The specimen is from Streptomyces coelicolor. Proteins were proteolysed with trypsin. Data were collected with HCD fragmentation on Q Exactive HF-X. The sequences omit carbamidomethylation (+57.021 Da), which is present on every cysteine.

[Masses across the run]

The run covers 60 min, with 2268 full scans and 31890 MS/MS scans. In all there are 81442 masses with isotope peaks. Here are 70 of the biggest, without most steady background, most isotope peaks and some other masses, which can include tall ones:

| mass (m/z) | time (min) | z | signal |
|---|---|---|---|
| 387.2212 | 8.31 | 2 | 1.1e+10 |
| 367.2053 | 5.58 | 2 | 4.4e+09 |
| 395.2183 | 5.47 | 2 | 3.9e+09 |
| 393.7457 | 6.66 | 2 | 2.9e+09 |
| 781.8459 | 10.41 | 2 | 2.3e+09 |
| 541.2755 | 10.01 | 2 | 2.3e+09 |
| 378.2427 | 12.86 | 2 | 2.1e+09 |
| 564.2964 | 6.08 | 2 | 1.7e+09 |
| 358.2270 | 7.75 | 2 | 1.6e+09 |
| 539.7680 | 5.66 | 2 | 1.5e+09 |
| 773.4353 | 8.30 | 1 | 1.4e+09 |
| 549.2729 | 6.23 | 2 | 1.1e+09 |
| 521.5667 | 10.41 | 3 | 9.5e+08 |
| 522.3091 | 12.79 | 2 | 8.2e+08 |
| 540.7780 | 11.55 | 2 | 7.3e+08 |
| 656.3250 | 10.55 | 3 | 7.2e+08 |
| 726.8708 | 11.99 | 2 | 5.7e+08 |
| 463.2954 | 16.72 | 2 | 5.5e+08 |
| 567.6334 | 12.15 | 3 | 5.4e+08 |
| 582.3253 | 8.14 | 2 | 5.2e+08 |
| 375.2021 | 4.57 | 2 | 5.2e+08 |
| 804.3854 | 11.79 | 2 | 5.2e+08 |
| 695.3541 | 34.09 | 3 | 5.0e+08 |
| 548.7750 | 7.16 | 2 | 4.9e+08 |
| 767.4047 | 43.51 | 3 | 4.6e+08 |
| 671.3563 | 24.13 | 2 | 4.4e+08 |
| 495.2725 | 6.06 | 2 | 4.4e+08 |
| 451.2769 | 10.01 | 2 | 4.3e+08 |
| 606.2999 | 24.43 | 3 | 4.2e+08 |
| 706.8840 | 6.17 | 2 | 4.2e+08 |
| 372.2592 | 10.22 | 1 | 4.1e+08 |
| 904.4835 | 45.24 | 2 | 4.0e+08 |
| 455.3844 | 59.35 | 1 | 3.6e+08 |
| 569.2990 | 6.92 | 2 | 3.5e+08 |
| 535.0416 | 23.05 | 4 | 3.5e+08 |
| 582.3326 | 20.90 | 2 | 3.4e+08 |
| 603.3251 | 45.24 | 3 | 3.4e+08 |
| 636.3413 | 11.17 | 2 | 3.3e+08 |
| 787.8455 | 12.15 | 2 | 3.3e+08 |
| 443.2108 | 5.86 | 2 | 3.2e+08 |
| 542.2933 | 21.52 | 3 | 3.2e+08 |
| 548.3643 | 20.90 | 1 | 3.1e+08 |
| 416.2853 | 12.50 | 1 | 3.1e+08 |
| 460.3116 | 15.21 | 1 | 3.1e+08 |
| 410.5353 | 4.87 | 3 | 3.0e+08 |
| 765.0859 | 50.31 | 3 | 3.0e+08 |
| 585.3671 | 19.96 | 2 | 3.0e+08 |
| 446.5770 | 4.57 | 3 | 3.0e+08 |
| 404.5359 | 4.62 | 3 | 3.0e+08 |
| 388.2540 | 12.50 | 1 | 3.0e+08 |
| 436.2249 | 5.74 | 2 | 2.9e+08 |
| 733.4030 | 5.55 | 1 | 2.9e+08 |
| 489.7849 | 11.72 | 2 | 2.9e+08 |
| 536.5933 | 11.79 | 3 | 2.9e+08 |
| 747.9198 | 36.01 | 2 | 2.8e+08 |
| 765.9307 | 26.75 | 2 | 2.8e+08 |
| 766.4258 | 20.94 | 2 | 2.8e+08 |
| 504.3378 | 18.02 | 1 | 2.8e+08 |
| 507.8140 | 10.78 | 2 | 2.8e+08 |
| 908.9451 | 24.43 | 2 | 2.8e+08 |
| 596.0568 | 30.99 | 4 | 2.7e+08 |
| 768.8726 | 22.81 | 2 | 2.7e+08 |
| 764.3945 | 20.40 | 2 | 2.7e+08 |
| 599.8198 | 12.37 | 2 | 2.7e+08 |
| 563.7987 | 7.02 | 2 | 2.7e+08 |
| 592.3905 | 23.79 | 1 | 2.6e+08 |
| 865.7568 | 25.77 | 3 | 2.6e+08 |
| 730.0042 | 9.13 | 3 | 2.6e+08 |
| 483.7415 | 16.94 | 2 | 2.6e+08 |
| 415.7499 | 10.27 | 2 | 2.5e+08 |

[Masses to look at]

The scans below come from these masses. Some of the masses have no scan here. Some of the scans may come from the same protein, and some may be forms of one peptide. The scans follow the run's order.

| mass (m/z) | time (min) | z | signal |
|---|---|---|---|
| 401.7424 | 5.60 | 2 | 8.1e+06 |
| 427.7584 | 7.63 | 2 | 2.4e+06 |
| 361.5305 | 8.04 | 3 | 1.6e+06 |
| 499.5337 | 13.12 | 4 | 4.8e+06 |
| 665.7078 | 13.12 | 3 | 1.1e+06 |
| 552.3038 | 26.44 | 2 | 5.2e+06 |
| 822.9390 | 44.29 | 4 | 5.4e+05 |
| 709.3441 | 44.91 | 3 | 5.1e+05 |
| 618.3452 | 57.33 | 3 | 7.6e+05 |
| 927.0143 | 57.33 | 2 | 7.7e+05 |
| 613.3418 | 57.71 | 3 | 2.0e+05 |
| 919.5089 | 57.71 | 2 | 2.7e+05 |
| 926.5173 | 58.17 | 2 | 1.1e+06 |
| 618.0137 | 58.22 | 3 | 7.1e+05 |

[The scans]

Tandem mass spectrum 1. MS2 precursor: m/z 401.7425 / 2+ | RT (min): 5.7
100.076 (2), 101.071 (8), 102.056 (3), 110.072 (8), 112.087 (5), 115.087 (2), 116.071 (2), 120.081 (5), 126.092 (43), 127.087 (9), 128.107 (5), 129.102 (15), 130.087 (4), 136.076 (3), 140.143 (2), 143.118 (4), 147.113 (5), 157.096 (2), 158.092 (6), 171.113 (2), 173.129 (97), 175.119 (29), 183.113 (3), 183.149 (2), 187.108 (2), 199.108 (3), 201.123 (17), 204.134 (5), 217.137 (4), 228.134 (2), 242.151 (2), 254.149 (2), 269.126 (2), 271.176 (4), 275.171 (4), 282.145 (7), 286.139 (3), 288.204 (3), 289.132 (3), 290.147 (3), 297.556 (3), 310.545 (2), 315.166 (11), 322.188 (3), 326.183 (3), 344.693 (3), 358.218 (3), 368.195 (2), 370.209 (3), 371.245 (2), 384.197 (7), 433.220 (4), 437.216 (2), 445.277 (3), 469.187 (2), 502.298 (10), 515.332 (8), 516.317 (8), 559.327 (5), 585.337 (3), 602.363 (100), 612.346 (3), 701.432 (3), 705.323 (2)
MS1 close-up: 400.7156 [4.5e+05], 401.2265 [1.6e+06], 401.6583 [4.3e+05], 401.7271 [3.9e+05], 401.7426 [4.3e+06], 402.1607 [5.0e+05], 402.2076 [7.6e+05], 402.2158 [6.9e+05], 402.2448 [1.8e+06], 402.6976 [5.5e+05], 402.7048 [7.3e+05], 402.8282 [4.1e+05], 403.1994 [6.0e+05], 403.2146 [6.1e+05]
Best hit: TVSGK[+42.0106]IR (strong, 90%)
From: Acetyl-coenzyme A synthetase (SCO6195, Q9Z5A7)
Annotated peaks: 112.087 imm(R-NH3) | 126.092 imm(K(ac)-NH3) | 143.118 imm(K(ac)) | 158.092 y1-NH3+ | 173.129 a2+ | 175.119 y1+ | 183.113 b2-H2O+ | 187.108 int VS | 201.123 b2+ | 228.134 int GK[+42.0106] | 271.176 y2-NH3+ | 288.204 y2+ | 315.166 int SGK[+42.0106] | 515.332 y4+ | 585.337 y5-NH3+ | 602.363 y5+ | 701.432 y6+

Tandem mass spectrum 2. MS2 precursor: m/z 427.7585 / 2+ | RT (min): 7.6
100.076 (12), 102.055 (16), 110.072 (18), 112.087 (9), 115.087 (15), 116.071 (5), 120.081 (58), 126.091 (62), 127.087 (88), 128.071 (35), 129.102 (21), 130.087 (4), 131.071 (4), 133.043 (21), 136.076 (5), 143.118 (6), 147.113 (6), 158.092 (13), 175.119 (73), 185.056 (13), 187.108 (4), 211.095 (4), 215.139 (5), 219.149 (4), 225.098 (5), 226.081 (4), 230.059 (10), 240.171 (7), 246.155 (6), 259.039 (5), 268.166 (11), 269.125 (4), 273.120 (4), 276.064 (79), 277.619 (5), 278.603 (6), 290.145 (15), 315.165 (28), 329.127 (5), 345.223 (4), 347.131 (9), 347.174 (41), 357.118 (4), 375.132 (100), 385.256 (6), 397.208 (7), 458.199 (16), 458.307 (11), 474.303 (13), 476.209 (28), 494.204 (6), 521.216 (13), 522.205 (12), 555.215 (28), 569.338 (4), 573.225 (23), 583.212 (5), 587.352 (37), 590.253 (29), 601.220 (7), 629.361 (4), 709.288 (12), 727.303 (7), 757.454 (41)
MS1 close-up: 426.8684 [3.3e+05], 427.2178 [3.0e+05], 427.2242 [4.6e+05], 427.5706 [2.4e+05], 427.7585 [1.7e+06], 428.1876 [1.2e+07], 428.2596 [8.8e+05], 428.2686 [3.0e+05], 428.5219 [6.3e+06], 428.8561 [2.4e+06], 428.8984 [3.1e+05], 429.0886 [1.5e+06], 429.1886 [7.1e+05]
Best hit: PK[+42.0106]ELVAR (very strong, 99%)
From: DNA-binding response regulator MtrA (SCO3013, Q9KYW8)
Annotated peaks: 102.055 imm(E) | 112.087 imm(R-NH3) | 126.091 imm(K(ac)-NH3) | 143.118 imm(K(ac)) | 158.092 y1-NH3+ | 175.119 y1+ | 240.171 a2+ | 246.155 y2+ | 268.166 b2+ | 345.223 y3+ | 397.208 b3+ | 458.307 y4+ | 569.338 y5-H2O+ | 587.352 y5+ | 757.454 y6+

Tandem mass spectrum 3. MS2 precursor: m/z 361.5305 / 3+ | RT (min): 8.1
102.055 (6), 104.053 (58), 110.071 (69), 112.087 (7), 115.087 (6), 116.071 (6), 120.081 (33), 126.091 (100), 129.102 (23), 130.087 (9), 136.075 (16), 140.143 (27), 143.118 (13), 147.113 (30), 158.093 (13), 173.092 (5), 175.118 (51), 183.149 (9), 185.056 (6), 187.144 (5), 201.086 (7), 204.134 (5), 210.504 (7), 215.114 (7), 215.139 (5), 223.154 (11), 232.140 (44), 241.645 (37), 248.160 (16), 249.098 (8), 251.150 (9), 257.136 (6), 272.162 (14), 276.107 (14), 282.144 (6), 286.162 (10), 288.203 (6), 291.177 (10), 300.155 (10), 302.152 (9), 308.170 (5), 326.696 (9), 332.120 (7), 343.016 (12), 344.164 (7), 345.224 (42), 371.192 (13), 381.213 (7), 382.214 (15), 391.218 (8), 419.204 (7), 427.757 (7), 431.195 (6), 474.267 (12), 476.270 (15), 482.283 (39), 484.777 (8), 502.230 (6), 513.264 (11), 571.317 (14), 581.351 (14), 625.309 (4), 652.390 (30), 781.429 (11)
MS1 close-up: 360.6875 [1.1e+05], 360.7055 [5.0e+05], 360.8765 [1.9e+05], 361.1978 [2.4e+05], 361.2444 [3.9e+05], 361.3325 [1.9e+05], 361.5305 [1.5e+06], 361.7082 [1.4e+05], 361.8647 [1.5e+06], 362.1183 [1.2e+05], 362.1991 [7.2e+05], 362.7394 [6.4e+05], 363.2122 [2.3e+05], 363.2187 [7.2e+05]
Best hit: MK[+42.0106]EAVHIGR (very strong, 99%)
From: RNA polymerase sigma factor (SCO0632, Q9RD50)
Annotated peaks: 102.055 imm(E) | 104.053 imm(M) | 110.071 imm(H) | 112.087 imm(R-NH3) | 126.091 imm(K(ac)-NH3) | 143.118 imm(K(ac)) | 158.093 y1-NH3+ | 173.092 int EA-CO | 175.118 y1+ | 201.086 int EA | 215.114 y2-NH3+ | 223.154 int HI-CO | 232.140 y2+ | 241.645 y4++ | 251.150 int HI | 272.162 int K[+42.0106]E-CO | 282.144 int K[+42.0106]E-H2O | 291.177 y5++ | 300.155 int K[+42.0106]E | 302.152 b2+ | 308.170 int AVH | 326.696 y6++ | 345.224 y3+ | 371.192 int K[+42.0106]EA | 382.214 y7-H2O++ | 391.218 y7++ | 431.195 b3+ | 476.270 y8++ | 482.283 y4+ | 502.230 b4+ | 581.351 y5+ | 652.390 y6+ | 781.429 y7+

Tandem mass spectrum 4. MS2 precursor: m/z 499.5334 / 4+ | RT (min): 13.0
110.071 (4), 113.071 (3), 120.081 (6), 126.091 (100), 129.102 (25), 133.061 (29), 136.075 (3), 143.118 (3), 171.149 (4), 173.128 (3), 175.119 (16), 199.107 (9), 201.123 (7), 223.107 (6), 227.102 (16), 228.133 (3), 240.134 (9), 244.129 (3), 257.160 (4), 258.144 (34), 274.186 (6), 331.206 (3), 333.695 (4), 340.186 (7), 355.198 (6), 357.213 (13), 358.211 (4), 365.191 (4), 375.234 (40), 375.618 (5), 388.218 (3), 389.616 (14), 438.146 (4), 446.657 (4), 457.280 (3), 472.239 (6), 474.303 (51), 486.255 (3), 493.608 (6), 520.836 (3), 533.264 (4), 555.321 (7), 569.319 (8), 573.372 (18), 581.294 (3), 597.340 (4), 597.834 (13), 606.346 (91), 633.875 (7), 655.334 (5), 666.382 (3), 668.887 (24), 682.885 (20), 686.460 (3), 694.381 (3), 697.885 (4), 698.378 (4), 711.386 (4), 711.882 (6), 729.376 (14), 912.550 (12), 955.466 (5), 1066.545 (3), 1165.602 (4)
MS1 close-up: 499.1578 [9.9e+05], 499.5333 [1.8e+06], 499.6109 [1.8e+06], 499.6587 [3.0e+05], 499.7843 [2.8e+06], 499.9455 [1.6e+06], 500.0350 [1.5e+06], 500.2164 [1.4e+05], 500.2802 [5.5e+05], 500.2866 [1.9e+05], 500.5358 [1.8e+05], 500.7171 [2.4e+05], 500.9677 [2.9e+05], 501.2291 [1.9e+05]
Best hit: SK[+42.0106]VEKDPEKPEIVVTVR (strong, 95%)
From: DNA-binding response regulator MtrA (SCO3013, Q9KYW8)
Annotated peaks: 126.091 imm(K(ac)-NH3) | 143.118 imm(K(ac)) | 175.119 y1+ | 240.134 b2-H2O+ | 257.160 y2-NH3+ | 258.144 b2+ | 274.186 y2+ | 340.186 b3-NH3+ | 355.198 int PEK | 357.213 b3+ | 358.211 y3-NH3+ | 365.191 b6++ | 375.234 y3+ | 457.280 y4-NH3+ | 472.239 int VEKD | 474.303 y4+ | 486.255 b4+ | 573.372 y5+ | 581.294 int PEKPE | 633.875 y11++ | 655.334 b11++ | 686.460 y6+ | 694.381 int PEKPEI | 711.882 b12++ | 729.376 b6+ | 912.550 y8+ | 955.466 b8+ | 1066.545 b9-NH3+

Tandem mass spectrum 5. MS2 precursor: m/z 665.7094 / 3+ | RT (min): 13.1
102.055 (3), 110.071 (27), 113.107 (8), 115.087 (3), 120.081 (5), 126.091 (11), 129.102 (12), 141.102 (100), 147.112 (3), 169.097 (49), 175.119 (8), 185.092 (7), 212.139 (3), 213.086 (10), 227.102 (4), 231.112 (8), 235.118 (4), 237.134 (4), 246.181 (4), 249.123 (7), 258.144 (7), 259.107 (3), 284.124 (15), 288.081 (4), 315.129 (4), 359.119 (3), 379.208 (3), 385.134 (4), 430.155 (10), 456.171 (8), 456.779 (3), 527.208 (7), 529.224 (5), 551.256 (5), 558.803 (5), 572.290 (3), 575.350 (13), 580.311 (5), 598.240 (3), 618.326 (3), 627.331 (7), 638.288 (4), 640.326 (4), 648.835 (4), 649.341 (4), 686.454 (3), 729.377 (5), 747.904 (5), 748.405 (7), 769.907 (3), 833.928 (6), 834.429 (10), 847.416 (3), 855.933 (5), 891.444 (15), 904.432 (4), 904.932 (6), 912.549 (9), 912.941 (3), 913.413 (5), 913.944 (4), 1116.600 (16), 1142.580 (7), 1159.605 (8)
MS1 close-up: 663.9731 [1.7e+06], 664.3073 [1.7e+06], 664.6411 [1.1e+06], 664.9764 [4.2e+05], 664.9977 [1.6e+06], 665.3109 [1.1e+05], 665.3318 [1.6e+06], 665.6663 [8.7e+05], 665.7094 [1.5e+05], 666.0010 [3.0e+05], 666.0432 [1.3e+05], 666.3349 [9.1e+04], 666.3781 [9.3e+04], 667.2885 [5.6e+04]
The same neutral mass as scan 4, at another charge and at about the same time. The peaks in common include scan 4's b2+, b6+, y1+, y6+ and y8+.
Best hit: SK[+42.0106]VEKDPEKPEIVVTVR (strong, 90%)
From: DNA-binding response regulator MtrA (SCO3013, Q9KYW8)
Annotated peaks: 102.055 imm(E) | 126.091 imm(K(ac)-NH3) | 175.119 y1+ | 235.118 b4-NH3++ | 258.144 b2+ | 456.779 y8++ | 686.454 y6+ | 729.377 b6+ | 912.549 y8+

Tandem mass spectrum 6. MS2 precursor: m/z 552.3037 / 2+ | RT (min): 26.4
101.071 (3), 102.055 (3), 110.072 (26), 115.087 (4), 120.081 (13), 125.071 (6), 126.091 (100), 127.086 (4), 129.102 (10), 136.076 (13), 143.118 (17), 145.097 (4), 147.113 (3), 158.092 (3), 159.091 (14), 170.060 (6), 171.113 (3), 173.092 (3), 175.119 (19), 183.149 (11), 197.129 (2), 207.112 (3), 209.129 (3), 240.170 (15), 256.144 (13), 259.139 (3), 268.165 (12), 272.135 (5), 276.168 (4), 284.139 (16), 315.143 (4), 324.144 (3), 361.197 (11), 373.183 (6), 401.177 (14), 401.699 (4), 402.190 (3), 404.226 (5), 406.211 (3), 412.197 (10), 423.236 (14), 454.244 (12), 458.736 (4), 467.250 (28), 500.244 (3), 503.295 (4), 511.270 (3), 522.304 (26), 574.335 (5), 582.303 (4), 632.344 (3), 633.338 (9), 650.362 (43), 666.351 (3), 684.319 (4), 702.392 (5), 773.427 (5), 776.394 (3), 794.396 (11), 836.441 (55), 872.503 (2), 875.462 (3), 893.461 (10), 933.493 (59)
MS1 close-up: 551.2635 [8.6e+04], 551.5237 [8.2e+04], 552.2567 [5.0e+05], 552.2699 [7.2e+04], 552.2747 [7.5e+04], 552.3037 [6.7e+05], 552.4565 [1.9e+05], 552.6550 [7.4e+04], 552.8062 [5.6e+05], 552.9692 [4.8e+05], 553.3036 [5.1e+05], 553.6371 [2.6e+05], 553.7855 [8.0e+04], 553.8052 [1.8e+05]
Best hit: K[+42.0106]PWQVFTR (very strong, 99%)
From: DNA-binding response regulator MtrA (SCO3013, Q9KYW8)
Annotated peaks: 101.071 imm(Q) | 120.081 imm(F) | 126.091 imm(K(ac)-NH3) | 143.118 a1+ | 158.092 y1-NH3+ | 159.091 imm(W) | 175.119 y1+ | 240.170 a2+ | 256.144 int PW-CO | 259.139 y2-NH3+ | 268.165 b2+ | 276.168 y2+ | 284.139 int PW | 315.143 int WQ | 406.211 y3-NH3+ | 412.197 int PWQ | 423.236 y3+ | 454.244 b3+ | 458.736 y7-NH3++ | 467.250 y7++ | 511.270 int PWQV | 522.304 y4+ | 582.303 b4+ | 633.338 y5-NH3+ | 650.362 y5+ | 836.441 y6+ | 933.493 y7+

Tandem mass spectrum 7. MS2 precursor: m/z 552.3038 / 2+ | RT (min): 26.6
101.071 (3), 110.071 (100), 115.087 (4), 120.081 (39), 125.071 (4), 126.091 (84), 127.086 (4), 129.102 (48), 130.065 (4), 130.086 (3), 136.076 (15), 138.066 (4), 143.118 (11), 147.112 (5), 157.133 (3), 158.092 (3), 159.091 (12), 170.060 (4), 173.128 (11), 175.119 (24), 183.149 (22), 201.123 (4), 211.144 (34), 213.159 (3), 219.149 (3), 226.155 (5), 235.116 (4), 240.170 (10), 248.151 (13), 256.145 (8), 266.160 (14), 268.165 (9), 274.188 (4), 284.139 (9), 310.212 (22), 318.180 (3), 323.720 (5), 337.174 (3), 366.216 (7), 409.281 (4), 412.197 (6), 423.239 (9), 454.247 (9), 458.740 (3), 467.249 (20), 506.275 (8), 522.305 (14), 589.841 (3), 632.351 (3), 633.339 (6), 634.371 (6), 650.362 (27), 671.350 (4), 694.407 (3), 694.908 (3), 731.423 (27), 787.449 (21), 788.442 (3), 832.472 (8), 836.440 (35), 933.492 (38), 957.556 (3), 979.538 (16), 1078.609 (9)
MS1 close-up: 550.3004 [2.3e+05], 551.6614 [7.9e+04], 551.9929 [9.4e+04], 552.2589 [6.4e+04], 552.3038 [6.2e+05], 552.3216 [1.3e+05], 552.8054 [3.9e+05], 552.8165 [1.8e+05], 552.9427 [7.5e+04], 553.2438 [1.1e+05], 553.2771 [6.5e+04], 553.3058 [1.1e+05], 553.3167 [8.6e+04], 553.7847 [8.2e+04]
The same precursor as scan 6 and at about the same time. The peaks in common include that scan's b3+, y1+, y3+, y4+, y5+, y6+, y7+ and y7++.
Best hit: K[+42.0106]PWQVFTR (very strong, 99%)
From: DNA-binding response regulator MtrA (SCO3013, Q9KYW8)
Annotated peaks: 101.071 imm(Q) | 120.081 imm(F) | 126.091 imm(K(ac)-NH3) | 143.118 a1+ | 158.092 y1-NH3+ | 159.091 imm(W) | 175.119 y1+ | 240.170 a2+ | 268.165 b2+ | 412.197 int PWQ | 423.239 y3+ | 454.247 b3+ | 458.740 y7-NH3++ | 467.249 y7++ | 522.305 y4+ | 632.351 y5-H2O+ | 633.339 y5-NH3+ | 650.362 y5+ | 836.440 y6+ | 933.492 y7+

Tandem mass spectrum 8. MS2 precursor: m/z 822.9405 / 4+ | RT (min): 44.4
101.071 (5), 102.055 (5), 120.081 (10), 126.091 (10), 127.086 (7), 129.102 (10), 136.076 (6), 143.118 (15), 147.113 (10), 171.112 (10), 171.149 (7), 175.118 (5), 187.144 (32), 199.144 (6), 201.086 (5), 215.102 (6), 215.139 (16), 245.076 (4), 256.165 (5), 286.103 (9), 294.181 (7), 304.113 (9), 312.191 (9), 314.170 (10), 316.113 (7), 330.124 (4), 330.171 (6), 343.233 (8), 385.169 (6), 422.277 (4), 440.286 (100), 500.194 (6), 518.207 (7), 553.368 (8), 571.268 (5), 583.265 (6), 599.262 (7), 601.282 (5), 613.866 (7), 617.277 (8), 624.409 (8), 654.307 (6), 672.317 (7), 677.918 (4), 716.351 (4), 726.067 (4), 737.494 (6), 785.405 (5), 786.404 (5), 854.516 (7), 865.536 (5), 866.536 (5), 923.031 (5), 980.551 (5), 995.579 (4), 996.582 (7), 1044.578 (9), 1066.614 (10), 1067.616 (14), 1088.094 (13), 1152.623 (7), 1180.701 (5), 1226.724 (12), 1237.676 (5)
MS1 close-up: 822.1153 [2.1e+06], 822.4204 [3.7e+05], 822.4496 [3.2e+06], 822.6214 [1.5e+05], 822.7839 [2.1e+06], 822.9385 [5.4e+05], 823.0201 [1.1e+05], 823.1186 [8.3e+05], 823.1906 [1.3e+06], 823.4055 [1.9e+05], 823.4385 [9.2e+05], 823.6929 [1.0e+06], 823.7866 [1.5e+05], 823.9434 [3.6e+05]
Best hit: SDTVDVVVGLESGADDYIVKPFKPK[+42.0106]ELVAR (strong, 90%) or SDTVDVVVGLESGADDYIVKPFK[+42.0106]PKELVAR (very weak, 10%)
Positional isomers that this scan does not fully resolve.
From: DNA-binding response regulator MtrA (SCO3013, Q9KYW8)
Annotated peaks (top candidate): 102.055 imm(E) | 120.081 imm(F) | 126.091 imm(K(ac)-NH3) | 136.076 imm(Y) | 143.118 imm(K(ac)) | 175.118 y1+ | 256.165 int VVG | 286.103 b3-H2O+ | 294.181 y5++ | 304.113 b3+ | 314.170 int VDV | 385.169 b4-H2O+ | 500.194 b5-H2O+ | 518.207 b5+ | 599.262 b6-H2O+ | 613.866 y10++ | 617.277 b6+ | 677.918 y11++ | 716.351 b7+ | 854.516 y7+ | 865.536 y14++ | 923.031 y15++ | 980.551 y16++ | 1044.578 y18++ | 1088.094 y19++ | 1152.623 y20++ | 1226.724 y10+ | 1237.676 y22++

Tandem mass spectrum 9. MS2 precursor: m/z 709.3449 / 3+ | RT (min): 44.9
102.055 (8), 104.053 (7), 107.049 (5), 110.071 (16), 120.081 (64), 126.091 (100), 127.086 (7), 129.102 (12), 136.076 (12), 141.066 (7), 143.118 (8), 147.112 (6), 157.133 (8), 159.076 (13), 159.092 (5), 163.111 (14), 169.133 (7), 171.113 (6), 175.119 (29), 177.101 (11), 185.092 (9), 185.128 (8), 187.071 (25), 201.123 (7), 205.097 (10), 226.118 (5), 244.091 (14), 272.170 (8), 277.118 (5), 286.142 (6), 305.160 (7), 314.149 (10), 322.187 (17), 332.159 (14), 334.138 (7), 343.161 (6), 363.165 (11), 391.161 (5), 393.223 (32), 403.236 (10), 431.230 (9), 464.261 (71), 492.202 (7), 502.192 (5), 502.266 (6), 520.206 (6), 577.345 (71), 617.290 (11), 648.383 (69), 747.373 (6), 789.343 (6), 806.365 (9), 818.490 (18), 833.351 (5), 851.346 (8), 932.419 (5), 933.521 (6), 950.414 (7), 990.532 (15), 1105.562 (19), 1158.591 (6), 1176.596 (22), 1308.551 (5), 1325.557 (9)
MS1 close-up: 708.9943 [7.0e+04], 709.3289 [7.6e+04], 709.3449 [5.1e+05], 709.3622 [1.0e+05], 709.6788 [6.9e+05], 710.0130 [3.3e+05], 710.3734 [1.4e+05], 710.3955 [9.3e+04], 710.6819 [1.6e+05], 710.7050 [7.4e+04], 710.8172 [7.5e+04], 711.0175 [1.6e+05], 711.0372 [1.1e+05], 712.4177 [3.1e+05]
Best hit: GEGFEPSFVADGDK[+42.0106]ALAAFR (very strong, 99%)
From: DNA-binding response regulator MtrA (SCO3013, Q9KYW8)
Annotated peaks: 102.055 imm(E) | 120.081 imm(F) | 126.091 imm(K(ac)-NH3) | 143.118 imm(K(ac)) | 157.133 int AL-CO | 159.076 a2+ | 171.113 int VA | 175.119 y1+ | 177.101 int GF-CO | 185.092 int PS | 185.128 int AL | 187.071 b2+ | 205.097 int GF | 244.091 b3+ | 277.118 int FE | 286.142 int DK[+42.0106] | 305.160 y2-NH3+ | 314.149 int PSF-H2O | 322.187 y2+ | 332.159 int PSF | 334.138 int EGF | 343.161 int GDK[+42.0106] | 363.165 a4+ | 391.161 b4+ | 393.223 y3+ | 403.236 int LAAF | 431.230 int PSFV | 464.261 y4+ | 502.192 b5-H2O+ | 502.266 int PSFVA | 520.206 b5+ | 577.345 y5+ | 617.290 int PSFVAD | 648.383 y6+ | 818.490 y7+ | 833.351 b8-H2O+ | 851.346 b8+ | 932.419 b9-H2O+ | 933.521 y8+ | 950.414 b9+ | 990.532 y9+ | 1105.562 y10+ | 1158.591 y11-H2O+ | 1176.596 y11+ | 1308.551 b13+

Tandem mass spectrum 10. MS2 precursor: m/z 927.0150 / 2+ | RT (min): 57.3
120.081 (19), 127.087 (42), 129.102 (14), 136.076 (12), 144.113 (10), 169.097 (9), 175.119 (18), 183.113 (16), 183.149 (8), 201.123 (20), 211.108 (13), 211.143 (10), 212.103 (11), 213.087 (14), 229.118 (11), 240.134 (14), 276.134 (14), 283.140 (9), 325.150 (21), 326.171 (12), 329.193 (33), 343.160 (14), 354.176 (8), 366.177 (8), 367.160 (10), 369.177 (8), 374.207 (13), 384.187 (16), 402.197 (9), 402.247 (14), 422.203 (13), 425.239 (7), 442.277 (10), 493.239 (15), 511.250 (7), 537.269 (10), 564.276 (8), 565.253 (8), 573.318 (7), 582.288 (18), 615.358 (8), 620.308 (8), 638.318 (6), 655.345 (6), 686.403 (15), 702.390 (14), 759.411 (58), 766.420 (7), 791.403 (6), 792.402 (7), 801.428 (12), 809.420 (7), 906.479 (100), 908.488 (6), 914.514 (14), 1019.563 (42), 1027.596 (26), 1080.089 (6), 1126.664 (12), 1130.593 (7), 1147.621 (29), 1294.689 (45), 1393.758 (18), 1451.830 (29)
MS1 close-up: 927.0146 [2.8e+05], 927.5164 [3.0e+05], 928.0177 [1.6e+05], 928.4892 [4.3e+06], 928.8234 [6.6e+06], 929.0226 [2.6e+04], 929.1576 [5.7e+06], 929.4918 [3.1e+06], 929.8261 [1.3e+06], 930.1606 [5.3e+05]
Best hit: ETK[+42.0106]PDLVLLDLMLPGR as its M+1 isotope (very strong, 99%)
From: DNA-binding response regulator MtrA (SCO3013, Q9KYW8)
Annotated peaks: 175.119 y1+ | 213.087 b2-H2O+ | 329.193 y3+ | 442.277 y4+ | 573.318 y5+ | 686.403 y6+ | 801.428 y7+ | 914.514 y8+ | 1027.596 y9+ | 1126.664 y10+ | 1451.830 y13+

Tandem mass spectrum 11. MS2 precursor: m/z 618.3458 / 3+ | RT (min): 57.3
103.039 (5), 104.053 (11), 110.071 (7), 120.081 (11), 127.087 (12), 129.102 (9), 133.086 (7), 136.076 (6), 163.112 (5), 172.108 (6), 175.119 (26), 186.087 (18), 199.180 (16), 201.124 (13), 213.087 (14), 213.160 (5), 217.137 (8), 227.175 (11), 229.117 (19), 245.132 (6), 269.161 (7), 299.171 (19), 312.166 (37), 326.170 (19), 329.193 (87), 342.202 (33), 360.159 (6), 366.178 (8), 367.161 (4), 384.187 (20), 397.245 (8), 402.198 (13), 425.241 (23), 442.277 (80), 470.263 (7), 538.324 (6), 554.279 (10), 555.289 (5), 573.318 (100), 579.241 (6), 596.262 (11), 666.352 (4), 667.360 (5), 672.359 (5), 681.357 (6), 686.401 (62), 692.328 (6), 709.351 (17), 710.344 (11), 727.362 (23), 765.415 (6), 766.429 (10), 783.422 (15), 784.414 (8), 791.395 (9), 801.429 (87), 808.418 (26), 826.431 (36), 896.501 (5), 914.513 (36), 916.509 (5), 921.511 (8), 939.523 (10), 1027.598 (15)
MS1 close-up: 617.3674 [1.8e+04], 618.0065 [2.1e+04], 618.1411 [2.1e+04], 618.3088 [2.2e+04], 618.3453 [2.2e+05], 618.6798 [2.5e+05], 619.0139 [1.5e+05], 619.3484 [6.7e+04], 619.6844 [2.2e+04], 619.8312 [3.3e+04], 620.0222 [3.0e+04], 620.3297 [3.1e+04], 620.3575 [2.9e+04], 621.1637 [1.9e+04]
Best hit: ETK[+43.0058]PDLVLLDLMLPGR (strong, 90%)
From: DNA-binding response regulator MtrA (SCO3013, Q9KYW8)
Annotated peaks: 104.053 imm(M) | 175.119 y1+ | 199.180 int LL-CO | 201.124 int DL-CO | 213.087 b2-H2O+ | 213.160 int LV | 217.137 int LM-CO | 227.175 int LL | 229.117 int DL | 245.132 int LM | 269.161 int K[+43.0058]P | 312.166 y3-NH3+ | 326.170 int PDL | 329.193 y3+ | 342.202 int LLD | 360.159 int DLM | 384.187 b3-H2O+ | 402.198 b3+ | 425.241 int PDLV | 442.277 y4+ | 470.263 b8++ | 538.324 int PDLVL | 573.318 y5+ | 596.262 b5-H2O+ | 686.401 y6+ | 709.351 b6-H2O+ | 727.362 b6+ | 783.422 y7-H2O+ | 801.429 y7+ | 808.418 b7-H2O+ | 826.431 b7+ | 896.501 y8-H2O+ | 914.513 y8+ | 921.511 b8-H2O+ | 939.523 b8+ | 1027.598 y9+

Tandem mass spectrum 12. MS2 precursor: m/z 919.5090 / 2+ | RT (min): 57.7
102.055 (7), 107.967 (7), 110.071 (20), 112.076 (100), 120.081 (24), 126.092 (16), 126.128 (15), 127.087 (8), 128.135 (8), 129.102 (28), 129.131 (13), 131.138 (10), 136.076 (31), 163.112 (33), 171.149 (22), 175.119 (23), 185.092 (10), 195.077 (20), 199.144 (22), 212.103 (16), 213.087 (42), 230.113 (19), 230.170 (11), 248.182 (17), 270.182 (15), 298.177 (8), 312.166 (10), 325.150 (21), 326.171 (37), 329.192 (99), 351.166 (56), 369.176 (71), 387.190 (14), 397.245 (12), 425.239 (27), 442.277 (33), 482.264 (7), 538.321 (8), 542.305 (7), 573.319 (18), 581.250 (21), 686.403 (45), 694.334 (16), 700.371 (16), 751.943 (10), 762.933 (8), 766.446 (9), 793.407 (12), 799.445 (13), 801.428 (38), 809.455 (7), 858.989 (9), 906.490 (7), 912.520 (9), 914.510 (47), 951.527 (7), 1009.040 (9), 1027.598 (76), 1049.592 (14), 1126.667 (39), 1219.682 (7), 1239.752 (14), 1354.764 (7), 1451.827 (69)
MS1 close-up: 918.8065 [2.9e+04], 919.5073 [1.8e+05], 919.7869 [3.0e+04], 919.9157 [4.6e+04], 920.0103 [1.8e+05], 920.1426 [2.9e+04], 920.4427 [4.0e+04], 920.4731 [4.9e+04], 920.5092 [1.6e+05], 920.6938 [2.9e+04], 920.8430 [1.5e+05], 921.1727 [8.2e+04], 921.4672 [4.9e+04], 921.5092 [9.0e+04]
Compared with scan 11, the neutral mass is about 15.01 Da lighter. The peaks in common include scan 11's y1+, y3+, y4+, y5+, y6+, y7+, y8+ and y9+. Moved by the same mass: that scan's b3+ to 387.190.
Best hit: ETK[+27.9949]PDLVLLDLMLPGR (strong, 90%)
From: DNA-binding response regulator MtrA (SCO3013, Q9KYW8)
Annotated peaks: 102.055 a1+ | 175.119 y1+ | 213.087 b2-H2O+ | 312.166 y3-NH3+ | 326.171 int PDL | 329.192 y3+ | 369.176 b3-H2O+ | 387.190 b3+ | 425.239 int PDLV | 442.277 y4+ | 482.264 int K[+27.9949]PDL | 538.321 int PDLVL | 573.319 y5+ | 686.403 y6+ | 694.334 b6-H2O+ | 793.407 b7-H2O+ | 801.428 y7+ | 906.490 b8-H2O+ | 914.510 y8+ | 1027.598 y9+ | 1126.667 y10+ | 1239.752 y11+ | 1451.827 y13+

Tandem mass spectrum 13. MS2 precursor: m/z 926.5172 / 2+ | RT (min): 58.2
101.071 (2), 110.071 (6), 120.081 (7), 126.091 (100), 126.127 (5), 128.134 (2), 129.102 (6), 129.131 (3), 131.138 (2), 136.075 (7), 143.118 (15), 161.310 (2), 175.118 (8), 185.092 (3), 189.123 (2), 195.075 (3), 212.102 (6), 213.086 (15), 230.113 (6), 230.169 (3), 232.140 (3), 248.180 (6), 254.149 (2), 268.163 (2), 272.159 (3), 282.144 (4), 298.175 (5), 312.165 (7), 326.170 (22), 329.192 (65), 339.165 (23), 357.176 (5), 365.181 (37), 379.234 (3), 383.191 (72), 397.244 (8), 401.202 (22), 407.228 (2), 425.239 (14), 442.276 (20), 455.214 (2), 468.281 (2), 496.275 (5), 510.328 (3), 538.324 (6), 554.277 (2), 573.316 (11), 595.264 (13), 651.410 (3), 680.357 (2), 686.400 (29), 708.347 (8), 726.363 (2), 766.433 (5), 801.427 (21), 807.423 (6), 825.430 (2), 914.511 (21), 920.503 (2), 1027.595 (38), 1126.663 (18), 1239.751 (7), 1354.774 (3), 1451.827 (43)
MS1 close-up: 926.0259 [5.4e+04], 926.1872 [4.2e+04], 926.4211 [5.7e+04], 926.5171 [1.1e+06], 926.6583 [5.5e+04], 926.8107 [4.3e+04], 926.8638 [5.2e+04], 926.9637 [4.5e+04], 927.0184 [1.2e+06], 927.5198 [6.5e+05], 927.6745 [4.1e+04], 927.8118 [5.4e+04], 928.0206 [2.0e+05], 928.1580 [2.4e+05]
Relative to scan 11, the neutral mass is about 1.00 Da lighter. Shared peaks include scan 11's y1+, y3+, y4+, y5+, y6+, y7+, y8+ and y9+. Shifted by that mass: that scan's b3+ to 401.202, b6+ to 726.363, b7+ to 825.430.
Best hit: ETK[+42.0106]PDLVLLDLMLPGR (very strong, 99%)
From: DNA-binding response regulator MtrA (SCO3013, Q9KYW8)
Annotated peaks: 126.091 imm(K(ac)-NH3) | 143.118 imm(K(ac)) | 175.118 y1+ | 213.086 b2-H2O+ | 232.140 y2+ | 254.149 int TK[+42.0106]-H2O | 268.163 int K[+42.0106]P | 272.159 int TK[+42.0106] | 312.165 y3-NH3+ | 326.170 int PDL | 329.192 y3+ | 383.191 b3-H2O+ | 401.202 b3+ | 425.239 int PDLV | 442.276 y4+ | 496.275 int K[+42.0106]PDL | 538.324 int PDLVL | 573.316 y5+ | 651.410 int PDLVLL | 686.400 y6+ | 726.363 b6+ | 801.427 y7+ | 807.423 b7-H2O+ | 825.430 b7+ | 914.511 y8+ | 920.503 b8-H2O+ | 1027.595 y9+ | 1126.663 y10+ | 1239.751 y11+ | 1354.774 y12+ | 1451.827 y13+

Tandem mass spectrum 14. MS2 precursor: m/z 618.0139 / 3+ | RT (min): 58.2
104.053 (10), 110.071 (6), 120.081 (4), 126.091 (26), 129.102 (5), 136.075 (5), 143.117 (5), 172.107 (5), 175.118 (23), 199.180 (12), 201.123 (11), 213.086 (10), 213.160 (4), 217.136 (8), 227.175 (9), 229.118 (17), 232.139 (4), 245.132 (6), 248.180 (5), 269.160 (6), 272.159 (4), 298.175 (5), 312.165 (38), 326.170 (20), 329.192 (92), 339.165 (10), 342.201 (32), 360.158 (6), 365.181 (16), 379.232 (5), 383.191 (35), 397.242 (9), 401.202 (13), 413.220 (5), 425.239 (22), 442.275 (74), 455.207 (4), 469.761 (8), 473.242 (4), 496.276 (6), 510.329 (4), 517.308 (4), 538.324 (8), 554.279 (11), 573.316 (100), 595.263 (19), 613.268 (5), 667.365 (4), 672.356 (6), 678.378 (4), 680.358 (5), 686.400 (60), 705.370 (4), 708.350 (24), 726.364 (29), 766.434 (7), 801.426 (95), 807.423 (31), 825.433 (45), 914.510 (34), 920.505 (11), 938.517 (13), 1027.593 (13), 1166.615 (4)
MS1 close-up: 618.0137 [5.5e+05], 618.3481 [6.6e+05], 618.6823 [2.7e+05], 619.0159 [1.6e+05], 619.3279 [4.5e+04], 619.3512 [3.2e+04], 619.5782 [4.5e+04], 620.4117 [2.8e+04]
Same neutral mass as scan 13, at another charge and at about the same time. Shared peaks include scan 13's y2+, y3+, y4+, y5+, y6+, y7+, y8+ and y9+.
Best hit: ETK[+42.0106]PDLVLLDLMLPGR (very strong, 99%)
From: DNA-binding response regulator MtrA (SCO3013, Q9KYW8)
Annotated peaks: 104.053 imm(M) | 126.091 imm(K(ac)-NH3) | 143.117 imm(K(ac)) | 175.118 y1+ | 199.180 int LL-CO | 201.123 int DL-CO | 213.086 b2-H2O+ | 213.160 int LV | 217.136 int LM-CO | 227.175 int LL | 229.118 int DL | 232.139 y2+ | 245.132 int LM | 272.159 int TK[+42.0106] | 312.165 y3-NH3+ | 326.170 int PDL | 329.192 y3+ | 342.201 int LLD | 360.158 int DLM | 383.191 b3-H2O+ | 401.202 b3+ | 413.220 b7++ | 425.239 int PDLV | 442.275 y4+ | 469.761 b8++ | 473.242 int LDLM | 496.276 int K[+42.0106]PDL | 538.324 int PDLVL | 573.316 y5+ | 686.400 y6+ | 708.350 b6-H2O+ | 726.364 b6+ | 801.426 y7+ | 807.423 b7-H2O+ | 825.433 b7+ | 914.510 y8+ | 920.505 b8-H2O+ | 938.517 b8+ | 1027.593 y9+

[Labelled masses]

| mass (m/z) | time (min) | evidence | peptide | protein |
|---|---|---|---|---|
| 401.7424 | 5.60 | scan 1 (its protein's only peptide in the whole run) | TVSGK[+42.0106]IR | Acetyl-coenzyme A synthetase (Q9Z5A7) (rests on one peptide) |
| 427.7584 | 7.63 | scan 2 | PK[+42.0106]ELVAR | DNA-binding response regulator MtrA (Q9KYW8) |
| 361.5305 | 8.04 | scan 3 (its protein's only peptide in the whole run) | MK[+42.0106]EAVHIGR | RNA polymerase sigma factor (Q9RD50) (rests on one peptide) |
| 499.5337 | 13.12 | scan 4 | SK[+42.0106]VEKDPEKPEIVVTVR | DNA-binding response regulator MtrA (Q9KYW8) |
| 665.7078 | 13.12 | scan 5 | SK[+42.0106]VEKDPEKPEIVVTVR | DNA-binding response regulator MtrA (Q9KYW8) |
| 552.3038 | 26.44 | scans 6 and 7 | K[+42.0106]PWQVFTR | DNA-binding response regulator MtrA (Q9KYW8) |
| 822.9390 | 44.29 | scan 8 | SDTVDVVVGLESGADDYIVKPFKPK[+42.0106]ELVAR (site uncertain) | DNA-binding response regulator MtrA (Q9KYW8) |
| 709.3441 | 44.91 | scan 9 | GEGFEPSFVADGDK[+42.0106]ALAAFR | DNA-binding response regulator MtrA (Q9KYW8) |
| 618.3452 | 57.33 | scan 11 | ETK[+43.0058]PDLVLLDLMLPGR | DNA-binding response regulator MtrA (Q9KYW8) |
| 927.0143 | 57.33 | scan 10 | ETK[+42.0106]PDLVLLDLMLPGR as its M+1 isotope | DNA-binding response regulator MtrA (Q9KYW8) |
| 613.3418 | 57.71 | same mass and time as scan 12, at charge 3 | ETK[+27.9949]PDLVLLDLMLPGR | DNA-binding response regulator MtrA (Q9KYW8) |
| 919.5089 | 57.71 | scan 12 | ETK[+27.9949]PDLVLLDLMLPGR | DNA-binding response regulator MtrA (Q9KYW8) |
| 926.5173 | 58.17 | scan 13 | ETK[+42.0106]PDLVLLDLMLPGR | DNA-binding response regulator MtrA (Q9KYW8) |
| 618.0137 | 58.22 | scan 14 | ETK[+42.0106]PDLVLLDLMLPGR | DNA-binding response regulator MtrA (Q9KYW8) |

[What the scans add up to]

- Scans 2, 4, 5, 6, 7, 8, 9, 10, 11, 12, 13 and 14: 6 peptides of DNA-binding response regulator MtrA (SCO3013, Q9KYW8). These scans cover residues 28-63, 87-116, 169-176 and 204-220 of its 229 residues.